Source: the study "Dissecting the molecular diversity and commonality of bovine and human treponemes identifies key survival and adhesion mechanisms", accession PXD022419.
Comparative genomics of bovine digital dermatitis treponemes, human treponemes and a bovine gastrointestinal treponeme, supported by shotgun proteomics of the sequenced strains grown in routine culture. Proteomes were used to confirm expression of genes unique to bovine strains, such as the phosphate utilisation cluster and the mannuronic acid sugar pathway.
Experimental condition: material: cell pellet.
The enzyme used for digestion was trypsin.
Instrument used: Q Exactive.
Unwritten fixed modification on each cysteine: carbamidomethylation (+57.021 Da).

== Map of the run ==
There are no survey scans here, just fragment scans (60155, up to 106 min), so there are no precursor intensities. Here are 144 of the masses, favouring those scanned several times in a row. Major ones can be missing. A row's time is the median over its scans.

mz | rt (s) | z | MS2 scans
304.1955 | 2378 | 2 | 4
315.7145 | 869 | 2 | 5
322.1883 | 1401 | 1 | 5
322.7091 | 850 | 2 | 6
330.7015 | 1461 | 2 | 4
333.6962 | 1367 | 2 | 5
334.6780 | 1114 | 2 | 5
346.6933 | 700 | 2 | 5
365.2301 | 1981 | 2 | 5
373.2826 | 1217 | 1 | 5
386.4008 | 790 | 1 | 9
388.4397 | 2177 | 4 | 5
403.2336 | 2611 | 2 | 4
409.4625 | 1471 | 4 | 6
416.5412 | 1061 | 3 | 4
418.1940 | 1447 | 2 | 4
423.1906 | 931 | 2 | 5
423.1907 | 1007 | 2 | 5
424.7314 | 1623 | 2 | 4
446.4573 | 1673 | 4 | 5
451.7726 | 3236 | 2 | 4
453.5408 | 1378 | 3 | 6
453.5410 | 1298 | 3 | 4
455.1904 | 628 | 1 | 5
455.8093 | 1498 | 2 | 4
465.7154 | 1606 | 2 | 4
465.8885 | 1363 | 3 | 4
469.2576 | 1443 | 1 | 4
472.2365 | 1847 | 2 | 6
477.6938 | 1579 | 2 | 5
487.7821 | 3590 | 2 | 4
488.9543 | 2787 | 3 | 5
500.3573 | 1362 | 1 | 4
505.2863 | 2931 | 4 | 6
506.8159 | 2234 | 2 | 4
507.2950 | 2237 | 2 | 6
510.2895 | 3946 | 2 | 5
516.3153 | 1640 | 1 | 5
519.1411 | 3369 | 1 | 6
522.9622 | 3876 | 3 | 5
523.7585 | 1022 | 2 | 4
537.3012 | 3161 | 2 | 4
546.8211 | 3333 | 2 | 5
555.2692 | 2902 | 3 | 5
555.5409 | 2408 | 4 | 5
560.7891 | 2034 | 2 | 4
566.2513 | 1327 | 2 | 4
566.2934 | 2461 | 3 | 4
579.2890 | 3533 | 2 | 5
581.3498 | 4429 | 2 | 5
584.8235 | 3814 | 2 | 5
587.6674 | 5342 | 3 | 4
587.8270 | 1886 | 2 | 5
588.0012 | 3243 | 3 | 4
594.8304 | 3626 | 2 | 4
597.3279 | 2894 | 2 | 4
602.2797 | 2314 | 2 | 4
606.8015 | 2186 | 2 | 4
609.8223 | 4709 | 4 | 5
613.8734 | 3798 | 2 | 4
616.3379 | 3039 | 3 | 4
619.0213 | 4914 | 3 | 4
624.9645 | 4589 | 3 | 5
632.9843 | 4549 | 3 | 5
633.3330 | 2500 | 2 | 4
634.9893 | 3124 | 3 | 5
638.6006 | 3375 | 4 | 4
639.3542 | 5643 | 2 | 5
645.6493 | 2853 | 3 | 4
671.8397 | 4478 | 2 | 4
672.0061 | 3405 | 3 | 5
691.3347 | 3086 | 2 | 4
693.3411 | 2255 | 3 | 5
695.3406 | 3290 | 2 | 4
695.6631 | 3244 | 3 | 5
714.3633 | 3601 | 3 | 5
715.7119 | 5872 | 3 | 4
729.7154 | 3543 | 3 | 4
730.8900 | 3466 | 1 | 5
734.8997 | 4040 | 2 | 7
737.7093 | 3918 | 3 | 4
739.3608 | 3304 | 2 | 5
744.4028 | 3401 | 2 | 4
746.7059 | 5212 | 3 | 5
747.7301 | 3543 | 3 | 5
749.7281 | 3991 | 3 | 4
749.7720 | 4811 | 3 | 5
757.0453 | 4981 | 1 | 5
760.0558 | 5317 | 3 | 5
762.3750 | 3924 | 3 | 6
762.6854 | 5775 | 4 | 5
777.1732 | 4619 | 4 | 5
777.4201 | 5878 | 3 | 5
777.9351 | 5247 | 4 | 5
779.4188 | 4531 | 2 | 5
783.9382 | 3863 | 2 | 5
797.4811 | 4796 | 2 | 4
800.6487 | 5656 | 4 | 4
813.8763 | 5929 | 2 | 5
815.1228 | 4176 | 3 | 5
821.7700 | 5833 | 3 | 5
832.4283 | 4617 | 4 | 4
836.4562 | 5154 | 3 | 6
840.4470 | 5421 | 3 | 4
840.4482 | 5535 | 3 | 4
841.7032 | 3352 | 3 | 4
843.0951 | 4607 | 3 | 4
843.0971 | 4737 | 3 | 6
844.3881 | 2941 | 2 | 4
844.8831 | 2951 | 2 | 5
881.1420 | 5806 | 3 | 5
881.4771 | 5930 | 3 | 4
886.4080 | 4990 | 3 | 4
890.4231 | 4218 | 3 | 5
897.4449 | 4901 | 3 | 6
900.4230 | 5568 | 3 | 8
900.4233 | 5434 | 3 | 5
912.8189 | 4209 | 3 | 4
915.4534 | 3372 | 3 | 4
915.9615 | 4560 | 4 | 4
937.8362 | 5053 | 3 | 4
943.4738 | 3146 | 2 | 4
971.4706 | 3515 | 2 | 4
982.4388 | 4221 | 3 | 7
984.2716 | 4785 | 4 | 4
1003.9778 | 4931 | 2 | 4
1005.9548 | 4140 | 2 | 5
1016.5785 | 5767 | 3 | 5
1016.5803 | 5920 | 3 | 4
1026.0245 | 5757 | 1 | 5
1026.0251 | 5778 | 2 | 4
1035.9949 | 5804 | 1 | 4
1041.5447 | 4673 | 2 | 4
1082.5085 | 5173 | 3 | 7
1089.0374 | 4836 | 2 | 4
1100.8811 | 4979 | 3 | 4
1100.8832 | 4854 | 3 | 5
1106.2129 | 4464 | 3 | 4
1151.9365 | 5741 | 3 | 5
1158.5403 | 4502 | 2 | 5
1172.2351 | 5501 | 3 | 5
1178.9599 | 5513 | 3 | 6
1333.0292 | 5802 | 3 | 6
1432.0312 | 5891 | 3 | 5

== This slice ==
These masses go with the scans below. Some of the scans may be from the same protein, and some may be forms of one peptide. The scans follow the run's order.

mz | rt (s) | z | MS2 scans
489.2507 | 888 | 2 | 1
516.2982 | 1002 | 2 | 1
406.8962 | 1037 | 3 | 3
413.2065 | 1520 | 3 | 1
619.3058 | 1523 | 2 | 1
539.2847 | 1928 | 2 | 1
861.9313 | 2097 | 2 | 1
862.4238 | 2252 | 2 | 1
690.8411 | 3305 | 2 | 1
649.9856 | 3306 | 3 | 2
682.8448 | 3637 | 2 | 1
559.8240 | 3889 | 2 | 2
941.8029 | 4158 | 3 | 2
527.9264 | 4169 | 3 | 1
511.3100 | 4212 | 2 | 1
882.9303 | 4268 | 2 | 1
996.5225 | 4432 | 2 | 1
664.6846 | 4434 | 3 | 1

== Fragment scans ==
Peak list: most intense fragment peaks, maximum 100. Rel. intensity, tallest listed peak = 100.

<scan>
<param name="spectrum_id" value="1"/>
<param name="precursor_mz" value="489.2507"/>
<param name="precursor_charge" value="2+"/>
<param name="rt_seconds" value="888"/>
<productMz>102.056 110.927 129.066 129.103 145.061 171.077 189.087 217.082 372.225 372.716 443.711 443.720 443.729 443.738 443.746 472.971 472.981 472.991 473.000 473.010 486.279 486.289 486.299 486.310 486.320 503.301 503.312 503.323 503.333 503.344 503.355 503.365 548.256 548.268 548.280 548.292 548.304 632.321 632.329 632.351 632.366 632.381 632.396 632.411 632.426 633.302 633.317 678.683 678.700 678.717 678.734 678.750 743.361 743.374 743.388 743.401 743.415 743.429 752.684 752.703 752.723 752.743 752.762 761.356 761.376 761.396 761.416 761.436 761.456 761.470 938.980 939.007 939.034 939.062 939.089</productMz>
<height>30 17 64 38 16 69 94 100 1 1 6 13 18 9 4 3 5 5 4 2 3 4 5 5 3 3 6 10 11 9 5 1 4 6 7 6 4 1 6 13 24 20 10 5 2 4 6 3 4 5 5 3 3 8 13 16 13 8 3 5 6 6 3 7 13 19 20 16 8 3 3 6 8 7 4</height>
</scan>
What each peak is: {"503.333": "y4", "632.366": "y5 +E", "761.416": "y6 +E", "217.082": "b2 +TD", "129.103": "y1-H2O", "486.299": "y4-NH3", "743.401": "y6-H2O", "189.087": "a2", "102.056": "immonium E"}
Candidate: TDEESLRK
Match probability: 0.45
Source protein: Outer membrane protein assembly factor BamA (bamA, A0AAE6IUM7, Treponema phagedenis), if the peptide is right

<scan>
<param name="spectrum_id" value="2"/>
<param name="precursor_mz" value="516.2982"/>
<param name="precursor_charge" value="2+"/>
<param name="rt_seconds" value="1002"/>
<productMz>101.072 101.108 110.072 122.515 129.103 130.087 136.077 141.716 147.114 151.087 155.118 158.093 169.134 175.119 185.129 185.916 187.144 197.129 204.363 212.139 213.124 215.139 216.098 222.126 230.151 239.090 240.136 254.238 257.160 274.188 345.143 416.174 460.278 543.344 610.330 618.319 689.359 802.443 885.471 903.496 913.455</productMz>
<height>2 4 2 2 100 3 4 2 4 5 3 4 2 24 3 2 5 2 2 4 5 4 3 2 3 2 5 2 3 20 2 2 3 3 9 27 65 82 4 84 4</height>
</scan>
What each peak is: {"175.119": "y1 +R", "274.188": "y2 +V", "618.319": "y5 +SQE", "689.359": "y6 +A", "802.443": "y7 +L", "903.496": "y8 +T", "230.151": "b2 +KT", "158.093": "y1-NH3", "257.160": "y2-NH3", "885.471": "y8-H2O", "212.139": "b2-H2O", "213.124": "b2-NH3", "101.108": "a1", "185.129": "internal LA", "187.144": "internal TL-CO", "197.129": "internal TL-H2O", "215.139": "internal TL", "216.098": "internal SQ", "345.143": "internal SQE", "101.072": "immonium Q"}
Candidate: KTLASQEVR
Match probability: 0.99
Source protein: Outer membrane protein assembly factor BamA (bamA, A0AAE6IUM7, Treponema phagedenis)

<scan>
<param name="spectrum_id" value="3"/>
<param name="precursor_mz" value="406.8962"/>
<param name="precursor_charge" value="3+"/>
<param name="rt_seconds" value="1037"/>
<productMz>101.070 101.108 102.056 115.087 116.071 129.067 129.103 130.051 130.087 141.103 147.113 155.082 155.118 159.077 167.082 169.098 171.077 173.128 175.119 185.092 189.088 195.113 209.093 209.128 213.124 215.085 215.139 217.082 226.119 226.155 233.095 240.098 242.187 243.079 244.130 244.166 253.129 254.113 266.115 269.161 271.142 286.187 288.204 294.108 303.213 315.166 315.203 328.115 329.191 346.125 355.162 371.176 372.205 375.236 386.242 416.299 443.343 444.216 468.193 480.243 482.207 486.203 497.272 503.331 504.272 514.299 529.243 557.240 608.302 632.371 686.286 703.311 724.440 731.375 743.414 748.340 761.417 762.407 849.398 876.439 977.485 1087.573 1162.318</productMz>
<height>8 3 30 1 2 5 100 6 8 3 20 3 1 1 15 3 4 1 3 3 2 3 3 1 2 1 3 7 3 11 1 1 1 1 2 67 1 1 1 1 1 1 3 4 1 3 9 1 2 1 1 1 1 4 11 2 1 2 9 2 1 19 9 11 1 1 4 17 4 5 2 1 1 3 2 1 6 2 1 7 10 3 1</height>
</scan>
What each peak is: {"147.113": "y1 +K", "303.213": "y2 +R", "416.299": "y3 +L", "503.331": "y4 +S", "632.371": "y5 +E", "761.417": "y6 +E", "876.439": "y7 +D", "977.485": "y8 +T", "242.187": "b2 +LK", "129.103": "y1-H2O", "130.087": "y1-NH3", "286.187": "y2-NH3", "743.414": "y6-H2O", "372.205": "y6-H2O^2+", "480.243": "y8-H2O^2+", "1087.573": "y9-H2O", "101.108": "immonium K", "102.056": "immonium E"}
Candidate: LKTDEESLRK
Match probability: 0.99
Source protein: Outer membrane protein assembly factor BamA (bamA, A0AAE6IUM7, Treponema phagedenis)

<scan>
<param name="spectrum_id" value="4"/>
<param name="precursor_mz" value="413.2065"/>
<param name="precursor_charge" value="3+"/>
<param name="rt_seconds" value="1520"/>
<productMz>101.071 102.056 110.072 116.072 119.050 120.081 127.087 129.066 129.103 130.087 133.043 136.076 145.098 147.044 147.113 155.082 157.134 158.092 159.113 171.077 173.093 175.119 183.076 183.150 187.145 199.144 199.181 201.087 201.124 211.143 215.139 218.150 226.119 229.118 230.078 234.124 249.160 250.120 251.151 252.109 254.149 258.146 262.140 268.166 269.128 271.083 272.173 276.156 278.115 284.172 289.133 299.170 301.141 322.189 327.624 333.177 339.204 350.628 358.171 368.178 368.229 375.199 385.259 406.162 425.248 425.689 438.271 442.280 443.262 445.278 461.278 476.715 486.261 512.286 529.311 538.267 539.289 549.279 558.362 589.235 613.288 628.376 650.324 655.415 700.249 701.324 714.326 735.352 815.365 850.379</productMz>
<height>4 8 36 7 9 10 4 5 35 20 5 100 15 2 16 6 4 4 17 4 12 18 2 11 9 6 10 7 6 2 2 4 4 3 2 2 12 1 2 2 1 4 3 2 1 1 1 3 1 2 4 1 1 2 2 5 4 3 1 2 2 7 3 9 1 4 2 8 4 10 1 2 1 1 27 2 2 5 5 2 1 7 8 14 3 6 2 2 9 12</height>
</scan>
What each peak is: {"175.119": "y1 +R", "375.199": "y3 +AE", "538.267": "y4 +Y", "701.324": "y5 +Y", "815.365": "y6 +N", "476.715": "y7^2+ +H", "173.093": "b2 +TA", "158.092": "y1-NH3", "358.171": "y3-NH3", "155.082": "b2-H2O", "268.166": "b3-H2O", "145.098": "a2", "322.189": "internal AIH", "102.056": "immonium E", "110.072": "immonium H", "136.076": "immonium Y"}
Candidate: TAIHNYYAER
Match probability: 0.99
Source protein: Outer membrane protein assembly factor BamA (bamA, A0AAE6IUM7, Treponema phagedenis)

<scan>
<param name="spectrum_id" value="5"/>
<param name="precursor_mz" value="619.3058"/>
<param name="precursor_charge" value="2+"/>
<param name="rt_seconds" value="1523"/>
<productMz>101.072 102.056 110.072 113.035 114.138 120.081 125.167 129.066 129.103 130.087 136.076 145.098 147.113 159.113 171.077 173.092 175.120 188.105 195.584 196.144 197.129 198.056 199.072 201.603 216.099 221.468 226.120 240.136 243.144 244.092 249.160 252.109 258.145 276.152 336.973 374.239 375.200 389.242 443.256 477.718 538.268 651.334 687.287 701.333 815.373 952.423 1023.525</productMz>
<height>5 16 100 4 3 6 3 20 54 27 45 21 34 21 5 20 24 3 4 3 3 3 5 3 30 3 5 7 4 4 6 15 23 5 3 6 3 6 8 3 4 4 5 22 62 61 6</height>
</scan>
The same neutral mass as scan 4, in a different charge state and at about the same time. Recurring here: scan 4's b2, y1, y3, y4, y5 and y6.
What each peak is: {"175.120": "y1 +R", "375.200": "y3 +AE", "538.268": "y4 +Y", "701.333": "y5 +Y", "815.373": "y6 +N", "952.423": "y7 +H", "173.092": "b2 +TA", "145.098": "a2", "252.109": "internal HN", "102.056": "immonium E", "110.072": "immonium H", "136.076": "immonium Y"}
Candidate: TAIHNYYAER
Match probability: 0.99
Source protein: Outer membrane protein assembly factor BamA (bamA, A0AAE6IUM7, Treponema phagedenis)

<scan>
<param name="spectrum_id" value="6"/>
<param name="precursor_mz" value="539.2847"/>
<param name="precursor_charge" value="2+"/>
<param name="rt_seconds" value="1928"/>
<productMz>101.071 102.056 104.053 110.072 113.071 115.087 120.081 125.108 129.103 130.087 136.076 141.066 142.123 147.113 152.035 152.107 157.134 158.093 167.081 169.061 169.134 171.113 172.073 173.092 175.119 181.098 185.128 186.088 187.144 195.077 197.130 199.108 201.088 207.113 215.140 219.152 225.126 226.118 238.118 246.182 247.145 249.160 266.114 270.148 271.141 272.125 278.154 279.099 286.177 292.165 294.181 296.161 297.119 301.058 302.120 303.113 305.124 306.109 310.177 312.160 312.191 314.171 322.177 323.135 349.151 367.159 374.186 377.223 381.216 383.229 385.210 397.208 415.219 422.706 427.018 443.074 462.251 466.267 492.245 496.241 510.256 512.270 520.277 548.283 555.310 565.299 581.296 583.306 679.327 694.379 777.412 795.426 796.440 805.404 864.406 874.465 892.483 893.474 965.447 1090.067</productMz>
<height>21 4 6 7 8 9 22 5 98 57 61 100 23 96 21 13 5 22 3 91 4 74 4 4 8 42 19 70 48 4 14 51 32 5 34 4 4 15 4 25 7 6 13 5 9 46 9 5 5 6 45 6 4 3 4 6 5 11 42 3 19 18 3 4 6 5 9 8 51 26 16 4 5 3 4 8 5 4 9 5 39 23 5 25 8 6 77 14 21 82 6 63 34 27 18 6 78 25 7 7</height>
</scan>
What each peak is: {"147.113": "y1 +K", "310.177": "y2 +Y", "381.216": "y3 +A", "510.256": "y4 +E", "581.296": "y5 +A", "694.379": "y6 +L", "795.426": "y7 +T", "892.483": "y8 +P", "186.088": "b2 +AN", "129.103": "y1-H2O", "130.087": "y1-NH3", "292.165": "y2-H2O", "492.245": "y4-H2O", "777.412": "y7-H2O", "874.465": "y8-H2O", "169.061": "b2-NH3", "266.114": "b3-NH3", "367.159": "b4-NH3", "158.093": "a2", "157.134": "internal LA-CO", "171.113": "internal PT-CO", "173.092": "internal AE-CO", "181.098": "internal PT-H2O", "185.128": "internal LA", "187.144": "internal TL-CO", "197.130": "internal TL-H2O", "199.108": "internal PT", "201.088": "internal AE", "215.140": "internal TL", "272.125": "internal AEA", "286.177": "internal TLA", "294.181": "internal PTL-H2O", "296.161": "internal LAE-H2O", "312.191": "internal PTL", "314.171": "internal LAE", "383.229": "internal PTLA", "385.210": "internal LAEA", "415.219": "internal TLAE", "512.270": "internal PTLAE", "102.056": "immonium E", "136.076": "immonium Y"}
Candidate: ANPTLAEAYK
Match probability: 0.99
Source protein: Outer membrane protein assembly factor BamA (bamA, A0AAE6IUM7, Treponema phagedenis)

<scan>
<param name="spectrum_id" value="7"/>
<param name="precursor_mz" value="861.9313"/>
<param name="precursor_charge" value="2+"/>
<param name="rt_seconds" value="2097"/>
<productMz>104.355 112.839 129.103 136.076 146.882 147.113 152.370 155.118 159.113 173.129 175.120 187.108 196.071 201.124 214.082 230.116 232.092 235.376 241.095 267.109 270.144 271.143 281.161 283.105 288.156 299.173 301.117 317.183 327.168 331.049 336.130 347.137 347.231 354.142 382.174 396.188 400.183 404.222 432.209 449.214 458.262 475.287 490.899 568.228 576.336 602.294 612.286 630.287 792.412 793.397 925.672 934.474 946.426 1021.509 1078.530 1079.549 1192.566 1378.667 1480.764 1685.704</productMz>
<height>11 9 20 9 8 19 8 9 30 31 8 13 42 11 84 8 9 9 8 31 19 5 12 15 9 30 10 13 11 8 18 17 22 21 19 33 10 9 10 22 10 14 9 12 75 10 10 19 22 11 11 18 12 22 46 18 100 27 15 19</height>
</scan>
What each peak is: {"147.113": "y1 +K", "347.231": "y3 +SL", "475.287": "y4 +Q", "576.336": "y5 +T", "792.412": "y7 +TD", "934.474": "y9 +AA", "1021.509": "y10 +S", "1078.530": "y11 +G", "1192.566": "y12 +N", "1378.667": "y14 +SV", "232.092": "b3 +GSS", "432.209": "b5 +IS", "129.103": "y1-H2O", "458.262": "y4-NH3", "214.082": "b3-H2O", "327.168": "b4-H2O", "159.113": "internal SV-CO", "173.129": "internal SI-CO", "187.108": "internal SV", "201.124": "internal SI", "270.144": "internal SSI-H2O", "288.156": "internal SSI"}
Candidate: GSSISVNGSAATDTQSLK
Match probability: 0.99
Source protein: Outer membrane protein assembly factor BamA (bamA, A0AAE6IUM7, Treponema phagedenis)

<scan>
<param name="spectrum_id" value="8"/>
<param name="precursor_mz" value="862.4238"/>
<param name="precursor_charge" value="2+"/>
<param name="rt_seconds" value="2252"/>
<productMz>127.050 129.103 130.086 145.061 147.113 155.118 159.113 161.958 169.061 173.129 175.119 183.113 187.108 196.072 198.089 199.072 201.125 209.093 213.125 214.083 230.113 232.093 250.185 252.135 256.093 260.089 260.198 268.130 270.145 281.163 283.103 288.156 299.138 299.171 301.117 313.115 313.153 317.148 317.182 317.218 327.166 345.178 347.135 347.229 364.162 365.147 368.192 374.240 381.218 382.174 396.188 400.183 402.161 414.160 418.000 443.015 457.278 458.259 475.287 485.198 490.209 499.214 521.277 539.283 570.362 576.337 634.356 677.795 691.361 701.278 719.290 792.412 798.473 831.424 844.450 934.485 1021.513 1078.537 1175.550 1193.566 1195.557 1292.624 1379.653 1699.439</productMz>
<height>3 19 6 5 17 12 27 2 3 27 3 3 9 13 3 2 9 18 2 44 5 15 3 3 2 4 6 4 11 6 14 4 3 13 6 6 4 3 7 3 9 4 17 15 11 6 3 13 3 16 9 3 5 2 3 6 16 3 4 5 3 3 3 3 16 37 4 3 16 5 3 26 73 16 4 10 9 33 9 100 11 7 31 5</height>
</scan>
Relative to scan 7, the neutral mass is about 0.99 Da heavier. Recurring here: that scan's y1, y3, y4, y5, y7, y9, y10 and y11. Moved by the same mass: scan 7's y12 to 1193.566, y14 to 1379.653.
What each peak is: {"147.113": "y1 +K", "260.198": "y2 +L", "347.229": "y3 +S", "475.287": "y4 +Q", "576.337": "y5 +T", "691.361": "y6 +D", "792.412": "y7 +T", "934.485": "y9 +AA", "1021.513": "y10 +S", "1078.537": "y11 +G", "1193.566": "y12 +N(+0.98)", "1292.624": "y13 +V", "1379.653": "y14 +S", "145.061": "b2 +GS", "232.093": "b3 +S", "345.178": "b4 +I", "129.103": "y1-H2O", "130.086": "y1-NH3", "457.278": "y4-H2O", "458.259": "y4-NH3", "1175.550": "y12-H2O", "127.050": "b2-H2O", "214.083": "b3-H2O", "327.166": "b4-H2O", "317.182": "a4", "159.113": "internal SV-CO", "173.129": "internal SI-CO", "183.113": "internal SI-H2O", "187.108": "internal SV", "201.125": "internal SI", "230.113": "internal TQ", "260.089": "internal N(+0.98)GS", "270.145": "internal SSI-H2O", "288.156": "internal SSI", "299.138": "internal TQS-H2O", "317.148": "internal TQS"}
Candidate: GSSISVN(+0.98)GSAATDTQSLK
Match probability: 0.99
Source protein: Outer membrane protein assembly factor BamA (bamA, A0AAE6IUM7, Treponema phagedenis)

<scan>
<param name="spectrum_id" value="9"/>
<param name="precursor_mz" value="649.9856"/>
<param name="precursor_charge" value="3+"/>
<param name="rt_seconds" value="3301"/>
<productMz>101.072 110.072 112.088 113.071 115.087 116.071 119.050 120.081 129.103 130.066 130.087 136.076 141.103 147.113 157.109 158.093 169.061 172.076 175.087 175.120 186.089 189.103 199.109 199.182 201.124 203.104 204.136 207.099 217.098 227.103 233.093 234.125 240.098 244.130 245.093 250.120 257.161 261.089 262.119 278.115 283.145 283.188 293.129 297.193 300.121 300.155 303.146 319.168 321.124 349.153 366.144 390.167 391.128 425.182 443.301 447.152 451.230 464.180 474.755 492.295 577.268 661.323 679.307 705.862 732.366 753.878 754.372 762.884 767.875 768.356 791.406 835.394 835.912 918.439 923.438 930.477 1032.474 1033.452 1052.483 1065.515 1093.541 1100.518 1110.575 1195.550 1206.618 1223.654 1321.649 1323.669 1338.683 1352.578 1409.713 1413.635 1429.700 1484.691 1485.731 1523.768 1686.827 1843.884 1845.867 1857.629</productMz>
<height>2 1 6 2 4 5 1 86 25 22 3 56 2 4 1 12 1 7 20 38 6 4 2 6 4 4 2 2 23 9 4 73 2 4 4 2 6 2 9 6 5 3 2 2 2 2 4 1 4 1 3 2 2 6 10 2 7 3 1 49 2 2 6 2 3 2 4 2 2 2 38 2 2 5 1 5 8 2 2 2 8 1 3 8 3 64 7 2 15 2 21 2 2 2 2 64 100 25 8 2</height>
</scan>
What each peak is: {"175.120": "y1 +R", "492.295": "y4 +FAV", "791.406": "y7 +PSD", "1110.575": "y9 +YR", "1223.654": "y10 +L", "1338.683": "y11 +D", "1409.713": "y12 +A", "1523.768": "y13 +N", "1686.827": "y14 +Y", "262.119": "b2 +NF", "425.182": "b3 +Y", "157.109": "y1-H2O", "158.093": "y1-NH3", "257.161": "y2-NH3", "930.477": "y8-NH3", "1093.541": "y9-NH3", "1206.618": "y10-NH3", "1321.649": "y11-NH3", "753.878": "y13-NH3^2+", "245.093": "b2-NH3", "234.125": "a2", "186.089": "internal NA", "250.120": "internal YN-CO", "278.115": "internal YN", "300.121": "internal PSD", "300.155": "internal ADL", "349.153": "internal YNA", "464.180": "internal YNAD", "112.088": "immonium R-NH3", "120.081": "immonium F", "136.076": "immonium Y"}
Candidate: NFYNADLYRPSDFAVR
Match probability: 0.99
Source protein: Outer membrane protein assembly factor BamA (bamA, A0AAE6IUM7, Treponema phagedenis)

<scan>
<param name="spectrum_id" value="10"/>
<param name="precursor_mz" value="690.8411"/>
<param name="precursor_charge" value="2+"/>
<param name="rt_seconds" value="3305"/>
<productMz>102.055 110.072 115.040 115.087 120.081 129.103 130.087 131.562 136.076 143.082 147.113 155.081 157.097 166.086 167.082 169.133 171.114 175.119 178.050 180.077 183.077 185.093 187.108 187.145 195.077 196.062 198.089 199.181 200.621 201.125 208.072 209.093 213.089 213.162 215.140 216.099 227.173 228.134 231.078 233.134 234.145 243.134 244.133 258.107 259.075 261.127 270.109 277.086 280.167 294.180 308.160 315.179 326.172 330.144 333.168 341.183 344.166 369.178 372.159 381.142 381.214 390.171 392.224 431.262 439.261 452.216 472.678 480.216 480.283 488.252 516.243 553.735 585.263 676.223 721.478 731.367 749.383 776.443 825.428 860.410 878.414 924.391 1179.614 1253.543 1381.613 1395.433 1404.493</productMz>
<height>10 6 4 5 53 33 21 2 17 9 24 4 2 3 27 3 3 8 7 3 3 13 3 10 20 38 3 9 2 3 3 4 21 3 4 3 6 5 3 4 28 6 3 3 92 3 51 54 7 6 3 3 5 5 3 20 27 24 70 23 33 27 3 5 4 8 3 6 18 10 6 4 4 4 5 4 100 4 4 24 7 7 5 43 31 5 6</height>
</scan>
What each peak is: {"147.113": "y1 +K", "234.145": "y2 +S", "381.214": "y3 +F", "480.283": "y4 +V", "749.383": "y7 +PGD", "277.086": "b2 +EM(+15.99)", "390.171": "b3 +L", "129.103": "y1-H2O", "130.087": "y1-NH3", "731.367": "y7-H2O", "860.410": "y8-H2O", "213.089": "b2-CH4SO", "259.075": "b2-H2O", "326.172": "b3-CH4SO", "372.159": "b3-H2O", "102.055": "a1", "155.081": "internal PG", "199.181": "internal LL-CO", "215.140": "internal LE-CO", "227.173": "internal LL", "233.134": "internal M(+15.99)L-CO", "243.134": "internal LE", "261.127": "internal M(+15.99)L", "270.109": "internal PGD", "369.178": "internal PGDV", "516.243": "internal PGDVF", "120.081": "immonium F"}
Candidate: EM(+15.99)LLEPGDVFSK
Match probability: 0.99
Source protein: Outer membrane protein assembly factor BamA (bamA, A0AAE6IUM7, Treponema phagedenis)

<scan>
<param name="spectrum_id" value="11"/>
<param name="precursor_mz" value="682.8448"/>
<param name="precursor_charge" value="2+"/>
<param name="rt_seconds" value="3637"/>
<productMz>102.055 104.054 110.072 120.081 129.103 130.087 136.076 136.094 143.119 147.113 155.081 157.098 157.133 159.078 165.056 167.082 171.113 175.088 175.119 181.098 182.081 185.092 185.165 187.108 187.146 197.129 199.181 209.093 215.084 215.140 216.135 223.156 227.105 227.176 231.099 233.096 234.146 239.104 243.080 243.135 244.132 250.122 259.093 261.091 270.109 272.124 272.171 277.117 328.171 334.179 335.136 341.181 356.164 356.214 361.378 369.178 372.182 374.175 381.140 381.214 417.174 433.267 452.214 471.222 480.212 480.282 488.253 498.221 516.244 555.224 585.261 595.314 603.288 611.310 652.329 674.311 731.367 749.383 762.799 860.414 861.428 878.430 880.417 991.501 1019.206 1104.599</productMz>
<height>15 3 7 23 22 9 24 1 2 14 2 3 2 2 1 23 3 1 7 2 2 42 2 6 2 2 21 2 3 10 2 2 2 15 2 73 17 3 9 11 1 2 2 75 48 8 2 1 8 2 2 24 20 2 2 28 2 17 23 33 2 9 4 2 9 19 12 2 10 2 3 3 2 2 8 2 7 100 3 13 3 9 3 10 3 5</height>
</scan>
Relative to scan 10, this peptide measures about 15.99 Da lighter. The peaks in common include that scan's y1, y2, y3, y4 and y7. Moved by the same mass: scan 10's b2 to 261.091, b3 to 374.175.
What each peak is: {"147.113": "y1 +K", "234.146": "y2 +S", "381.214": "y3 +F", "480.282": "y4 +V", "595.314": "y5 +D", "652.329": "y6 +G", "749.383": "y7 +P", "878.430": "y8 +E", "991.501": "y9 +L", "1104.599": "y10 +L", "261.091": "b2 +EM", "374.175": "b3 +L", "129.103": "y1-H2O", "130.087": "y1-NH3", "216.135": "y2-H2O", "731.367": "y7-H2O", "860.414": "y8-H2O", "243.080": "b2-H2O", "356.164": "b3-H2O", "102.055": "a1", "233.096": "a2", "155.081": "internal PG", "199.181": "internal LL-CO", "209.093": "internal EP-H2O", "215.140": "internal LE-CO", "227.105": "internal EP", "227.176": "internal LL", "243.135": "internal LE", "270.109": "internal PGD", "272.124": "internal GDV", "334.179": "internal VFS", "369.178": "internal PGDV", "516.244": "internal PGDVF", "104.054": "immonium M", "120.081": "immonium F"}
Candidate: EMLLEPGDVFSK
Match probability: 0.99
Source protein: Outer membrane protein assembly factor BamA (bamA, A0AAE6IUM7, Treponema phagedenis)

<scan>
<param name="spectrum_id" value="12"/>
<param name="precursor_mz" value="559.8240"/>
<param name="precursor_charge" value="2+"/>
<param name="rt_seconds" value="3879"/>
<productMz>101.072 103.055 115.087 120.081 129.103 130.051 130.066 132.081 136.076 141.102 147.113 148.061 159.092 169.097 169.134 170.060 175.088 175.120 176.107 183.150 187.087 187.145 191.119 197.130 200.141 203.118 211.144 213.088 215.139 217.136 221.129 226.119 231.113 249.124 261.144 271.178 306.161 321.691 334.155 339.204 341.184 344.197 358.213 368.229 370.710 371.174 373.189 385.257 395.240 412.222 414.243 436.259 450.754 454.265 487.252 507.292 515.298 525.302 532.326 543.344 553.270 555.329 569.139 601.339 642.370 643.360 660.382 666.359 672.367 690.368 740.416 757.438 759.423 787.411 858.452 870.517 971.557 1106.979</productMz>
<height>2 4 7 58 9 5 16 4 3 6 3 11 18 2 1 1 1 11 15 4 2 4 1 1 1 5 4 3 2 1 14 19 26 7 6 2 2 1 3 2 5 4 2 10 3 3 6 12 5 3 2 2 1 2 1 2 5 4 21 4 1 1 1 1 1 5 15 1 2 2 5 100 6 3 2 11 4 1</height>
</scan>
What each peak is: {"175.120": "y1 +R", "385.257": "y3 +PL", "532.326": "y4 +F", "660.382": "y5 +Q", "757.438": "y6 +P", "870.517": "y7 +L", "249.124": "b2 +FT", "271.178": "y2-NH3", "368.229": "y3-NH3", "515.298": "y4-NH3", "643.360": "y5-NH3", "740.416": "y6-NH3", "370.710": "y6-NH3^2+", "231.113": "b2-H2O", "344.197": "b3-H2O", "221.129": "a2", "183.150": "internal LP-CO", "187.145": "internal TL-CO", "197.130": "internal TL-H2O", "211.144": "internal LP", "215.139": "internal TL", "226.119": "internal PQ", "339.204": "internal LPQ", "358.213": "internal FPL", "373.189": "internal PQF", "101.072": "immonium Q", "120.081": "immonium F"}
Candidate: FTLPQFPLR
Match probability: 0.98
Source protein: Outer membrane protein assembly factor BamA (bamA, A0AAE6IUM7, Treponema phagedenis)

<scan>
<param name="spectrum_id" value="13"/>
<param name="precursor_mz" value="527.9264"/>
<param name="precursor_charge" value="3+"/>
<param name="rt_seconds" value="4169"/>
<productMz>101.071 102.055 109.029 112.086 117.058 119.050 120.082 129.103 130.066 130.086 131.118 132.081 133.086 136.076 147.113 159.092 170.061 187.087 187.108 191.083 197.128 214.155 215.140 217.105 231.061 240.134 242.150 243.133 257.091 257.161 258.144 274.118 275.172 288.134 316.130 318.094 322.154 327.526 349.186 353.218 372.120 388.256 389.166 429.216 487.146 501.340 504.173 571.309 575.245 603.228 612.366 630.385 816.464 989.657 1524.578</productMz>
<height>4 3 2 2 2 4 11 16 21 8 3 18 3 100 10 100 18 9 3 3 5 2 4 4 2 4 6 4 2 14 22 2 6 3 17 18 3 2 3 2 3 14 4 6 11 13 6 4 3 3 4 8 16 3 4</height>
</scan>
What each peak is: {"147.113": "y1 +K", "275.172": "y2 +Q", "388.256": "y3 +L", "501.340": "y4 +I", "630.385": "y5 +E", "816.464": "y6 +W", "274.118": "b2 +WS", "504.173": "b4 +DD", "129.103": "y1-H2O", "130.086": "y1-NH3", "257.161": "y2-H2O", "258.144": "y2-NH3", "612.366": "y5-H2O", "214.155": "internal LQ-CO", "215.140": "internal EI-CO", "231.061": "internal DD", "242.150": "internal LQ", "243.133": "internal EI", "288.134": "internal WE-CO", "316.130": "internal WE", "318.094": "internal SDD", "429.216": "internal WEI", "101.071": "immonium Q", "102.055": "immonium E", "136.076": "immonium Y", "159.092": "immonium W"}
Candidate: WSDDVYWEILQK
Match probability: 0.99
Source protein: Outer membrane protein assembly factor BamA (bamA, A0AAE6IUM7, Treponema phagedenis)

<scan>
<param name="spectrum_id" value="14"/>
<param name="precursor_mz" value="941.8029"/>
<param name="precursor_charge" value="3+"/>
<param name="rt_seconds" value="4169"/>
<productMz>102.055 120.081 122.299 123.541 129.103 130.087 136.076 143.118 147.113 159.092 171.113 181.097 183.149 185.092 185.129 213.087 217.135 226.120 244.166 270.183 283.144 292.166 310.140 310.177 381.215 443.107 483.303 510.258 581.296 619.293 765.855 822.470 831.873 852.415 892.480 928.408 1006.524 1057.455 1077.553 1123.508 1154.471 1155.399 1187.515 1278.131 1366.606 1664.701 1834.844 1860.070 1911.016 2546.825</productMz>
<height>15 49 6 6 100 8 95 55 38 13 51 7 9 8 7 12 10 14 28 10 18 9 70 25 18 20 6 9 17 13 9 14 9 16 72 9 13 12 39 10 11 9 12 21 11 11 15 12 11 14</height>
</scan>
Against scan 6, this peptide measures about 1745.83 Da heavier. The peaks in common include scan 6's y1, y2, y3, y4, y5 and y8.
What each peak is: {"147.113": "y1 +K", "310.177": "y2 +Y", "381.215": "y3 +A", "510.258": "y4 +E", "581.296": "y5 +A", "892.480": "y8 +PTL", "1006.524": "y9 +N", "1077.553": "y10 +A", "171.113": "b2 +GL", "270.183": "b3 +V", "129.103": "y1-H2O", "130.087": "y1-NH3", "292.166": "y2-H2O", "143.118": "a2", "185.092": "internal PD-CO", "185.129": "internal LA", "213.087": "internal PD", "310.140": "internal PPD", "619.293": "internal PFSTW", "102.055": "immonium E", "120.081": "immonium F", "136.076": "immonium Y", "159.092": "immonium W"}
Candidate: GLVPPDPFSTWEEYKANPTLAEAYK
Match probability: 0.90
Source protein: Outer membrane protein assembly factor BamA (bamA, A0AAE6IUM7, Treponema phagedenis)

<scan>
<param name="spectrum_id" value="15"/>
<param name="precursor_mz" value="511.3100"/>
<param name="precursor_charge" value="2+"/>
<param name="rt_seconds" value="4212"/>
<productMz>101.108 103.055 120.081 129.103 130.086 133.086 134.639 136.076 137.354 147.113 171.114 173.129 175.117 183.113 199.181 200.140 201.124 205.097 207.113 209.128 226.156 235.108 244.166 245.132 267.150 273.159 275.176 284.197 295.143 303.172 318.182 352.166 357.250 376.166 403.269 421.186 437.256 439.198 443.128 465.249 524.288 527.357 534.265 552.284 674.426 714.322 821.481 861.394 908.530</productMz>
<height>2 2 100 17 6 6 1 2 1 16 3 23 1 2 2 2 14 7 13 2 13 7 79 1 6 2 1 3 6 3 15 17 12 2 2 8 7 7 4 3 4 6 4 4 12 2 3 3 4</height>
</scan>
What each peak is: {"147.113": "y1 +K", "244.166": "y2 +P", "357.250": "y3 +L", "527.357": "y5 +GL", "674.426": "y6 +F", "908.530": "y8 +SF", "201.124": "b2 +IS", "552.284": "b5 +FFG", "129.103": "y1-H2O", "130.086": "y1-NH3", "226.156": "y2-H2O", "183.113": "b2-H2O", "173.129": "a2", "524.288": "a5", "171.114": "internal GL", "205.097": "internal FG", "207.113": "internal SF-CO", "235.108": "internal SF", "267.150": "internal FF-CO", "284.197": "internal GLL", "295.143": "internal FF", "318.182": "internal FGL", "352.166": "internal FFG", "439.198": "internal SFFG", "465.249": "internal FFGL", "101.108": "immonium K", "120.081": "immonium F"}
Candidate: ISFFGLLPK
Match probability: 0.50
Other candidates: ISFFGLIPK, 0.50
The I/L forms fit the peaks equally well.
Source protein: Outer membrane protein assembly factor BamA (bamA, A0AAE6IUM7, Treponema phagedenis)

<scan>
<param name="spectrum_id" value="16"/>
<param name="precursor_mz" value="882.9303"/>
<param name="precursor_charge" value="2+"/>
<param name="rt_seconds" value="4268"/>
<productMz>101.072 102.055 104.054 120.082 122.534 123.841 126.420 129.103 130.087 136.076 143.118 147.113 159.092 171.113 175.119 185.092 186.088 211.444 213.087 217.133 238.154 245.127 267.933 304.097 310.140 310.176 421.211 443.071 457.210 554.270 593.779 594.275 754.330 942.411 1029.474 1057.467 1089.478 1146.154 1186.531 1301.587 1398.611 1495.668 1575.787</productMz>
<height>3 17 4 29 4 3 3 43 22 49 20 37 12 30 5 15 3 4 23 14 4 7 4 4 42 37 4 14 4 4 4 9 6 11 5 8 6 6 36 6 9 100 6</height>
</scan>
Relative to scan 14, this peptide measures about 1058.54 Da lighter. Shared peaks include scan 14's b2, y1 and y2.
What each peak is: {"147.113": "y1 +K", "310.176": "y2 +Y", "754.330": "y5 +WEE", "942.411": "y7 +ST", "1089.478": "y8 +F", "1186.531": "y9 +P", "593.779": "y9^2+", "1301.587": "y10 +D", "1398.611": "y11 +P", "1495.668": "y12 +P", "171.113": "b2 +GL", "129.103": "y1-H2O", "130.087": "y1-NH3", "421.211": "y3-H2O", "143.118": "a2", "185.092": "internal PD-CO", "213.087": "internal PD", "217.133": "internal PF-CO", "245.127": "internal PF", "310.140": "internal PPD", "457.210": "internal PDPF", "102.055": "immonium E", "120.082": "immonium F", "136.076": "immonium Y", "159.092": "immonium W"}
Candidate: GLVPPDPFSTWEEYK
Match probability: 0.99
Source protein: Outer membrane protein assembly factor BamA (bamA, A0AAE6IUM7, Treponema phagedenis)

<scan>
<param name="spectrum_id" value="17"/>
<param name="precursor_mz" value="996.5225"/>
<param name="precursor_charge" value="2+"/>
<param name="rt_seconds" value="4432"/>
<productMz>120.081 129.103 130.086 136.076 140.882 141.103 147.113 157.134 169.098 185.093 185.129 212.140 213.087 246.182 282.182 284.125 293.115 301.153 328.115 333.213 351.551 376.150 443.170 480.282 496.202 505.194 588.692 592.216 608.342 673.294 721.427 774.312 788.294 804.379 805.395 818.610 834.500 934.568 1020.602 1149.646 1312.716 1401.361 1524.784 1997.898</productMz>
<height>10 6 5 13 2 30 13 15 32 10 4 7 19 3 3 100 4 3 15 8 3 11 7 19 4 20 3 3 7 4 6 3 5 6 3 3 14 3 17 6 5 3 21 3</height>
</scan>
What each peak is: {"147.113": "y1 +K", "246.182": "y2 +V", "333.213": "y3 +S", "480.282": "y4 +F", "608.342": "y5 +Q", "721.427": "y6 +L", "834.500": "y7 +L", "1020.602": "y9 +SV", "1149.646": "y10 +E", "1312.716": "y11 +Y", "1524.784": "y13 +PD", "185.129": "b2 +AI", "282.182": "b3 +P", "129.103": "y1-H2O", "130.086": "y1-NH3", "157.134": "a2", "284.125": "internal PAD", "328.115": "internal DPD", "376.150": "internal PDY", "496.202": "internal PADPD", "505.194": "internal PDYE", "120.081": "immonium F", "136.076": "immonium Y"}
Candidate: AIPADPDYESVLLQFSVK
Match probability: 0.99
Source protein: Outer membrane protein assembly factor BamA (bamA, A0AAE6IUM7, Treponema phagedenis)

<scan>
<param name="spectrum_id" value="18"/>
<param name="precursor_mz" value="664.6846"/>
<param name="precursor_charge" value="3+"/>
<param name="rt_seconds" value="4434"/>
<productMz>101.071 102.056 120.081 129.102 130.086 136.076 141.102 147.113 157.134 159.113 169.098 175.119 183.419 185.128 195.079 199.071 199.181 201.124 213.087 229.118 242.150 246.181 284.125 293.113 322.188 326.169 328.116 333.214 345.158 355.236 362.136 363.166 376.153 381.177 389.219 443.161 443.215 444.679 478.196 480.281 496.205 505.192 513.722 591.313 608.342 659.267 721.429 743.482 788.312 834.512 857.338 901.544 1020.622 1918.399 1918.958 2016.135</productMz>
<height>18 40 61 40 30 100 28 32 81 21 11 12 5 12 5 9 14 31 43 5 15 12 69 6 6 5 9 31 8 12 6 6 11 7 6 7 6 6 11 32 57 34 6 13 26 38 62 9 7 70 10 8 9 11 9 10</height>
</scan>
Same neutral mass as scan 17, at another charge and at about the same time. The peaks in common include scan 17's y1, y2, y3, y4, y5, y6, y7 and y9.
What each peak is: {"147.113": "y1 +K", "246.181": "y2 +V", "333.214": "y3 +S", "480.281": "y4 +F", "608.342": "y5 +Q", "721.429": "y6 +L", "834.512": "y7 +L", "1020.622": "y9 +SV", "185.128": "b2 +AI", "129.102": "y1-H2O", "130.086": "y1-NH3", "591.313": "y5-NH3", "157.134": "a2", "141.102": "internal PA-CO", "169.098": "internal PA", "213.087": "internal DP", "242.150": "internal LQ", "284.125": "internal PAD", "293.113": "internal YE", "328.116": "internal DPD", "345.158": "internal QFS-H2O", "355.236": "internal LLQ", "363.166": "internal QFS", "376.153": "internal PDY", "381.177": "internal PADP", "389.219": "internal LQF", "496.205": "internal PADPD", "505.192": "internal PDYE", "659.267": "internal PADPDY", "101.071": "immonium Q", "102.056": "immonium E", "120.081": "immonium F", "136.076": "immonium Y"}
Candidate: AIPADPDYESVLLQFSVK
Match probability: 0.99
Source protein: Outer membrane protein assembly factor BamA (bamA, A0AAE6IUM7, Treponema phagedenis)

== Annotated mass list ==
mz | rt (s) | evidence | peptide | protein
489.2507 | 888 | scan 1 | TDEESLRK (only a guess) | bamA, if the peptide is right
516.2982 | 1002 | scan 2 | KTLASQEVR | bamA
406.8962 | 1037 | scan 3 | LKTDEESLRK | bamA
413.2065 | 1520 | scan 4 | TAIHNYYAER | bamA
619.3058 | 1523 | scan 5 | TAIHNYYAER | bamA
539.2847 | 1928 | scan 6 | ANPTLAEAYK | bamA
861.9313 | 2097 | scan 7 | GSSISVNGSAATDTQSLK | bamA
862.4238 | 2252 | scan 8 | GSSISVN(+0.98)GSAATDTQSLK | bamA
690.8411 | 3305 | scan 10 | EM(+15.99)LLEPGDVFSK | bamA
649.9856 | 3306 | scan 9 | NFYNADLYRPSDFAVR | bamA
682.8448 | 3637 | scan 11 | EMLLEPGDVFSK | bamA
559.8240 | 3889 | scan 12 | FTLPQFPLR | bamA
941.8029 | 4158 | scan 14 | GLVPPDPFSTWEEYKANPTLAEAYK | bamA
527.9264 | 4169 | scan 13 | WSDDVYWEILQK | bamA
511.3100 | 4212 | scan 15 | ISFFGLLPK (I or L uncertain) | bamA
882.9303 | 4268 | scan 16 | GLVPPDPFSTWEEYK | bamA
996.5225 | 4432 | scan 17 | AIPADPDYESVLLQFSVK | bamA
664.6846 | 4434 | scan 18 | AIPADPDYESVLLQFSVK | bamA

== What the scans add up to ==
- Scans 2, 3, 4, 5, 6, 7, 8, 9, 10, 11, 12, 13, 14, 15, 16, 17 and 18: 13 peptides of Outer membrane protein assembly factor BamA (bamA, A0AAE6IUM7, Treponema phagedenis). These scans cover residues 60-71, 85-102, 140-149, 204-212, 229-238, 377-388, 466-483, 530-554, 592-607, 644-652 and 784-792 of its 827 residues. Scan 1 may belong here too.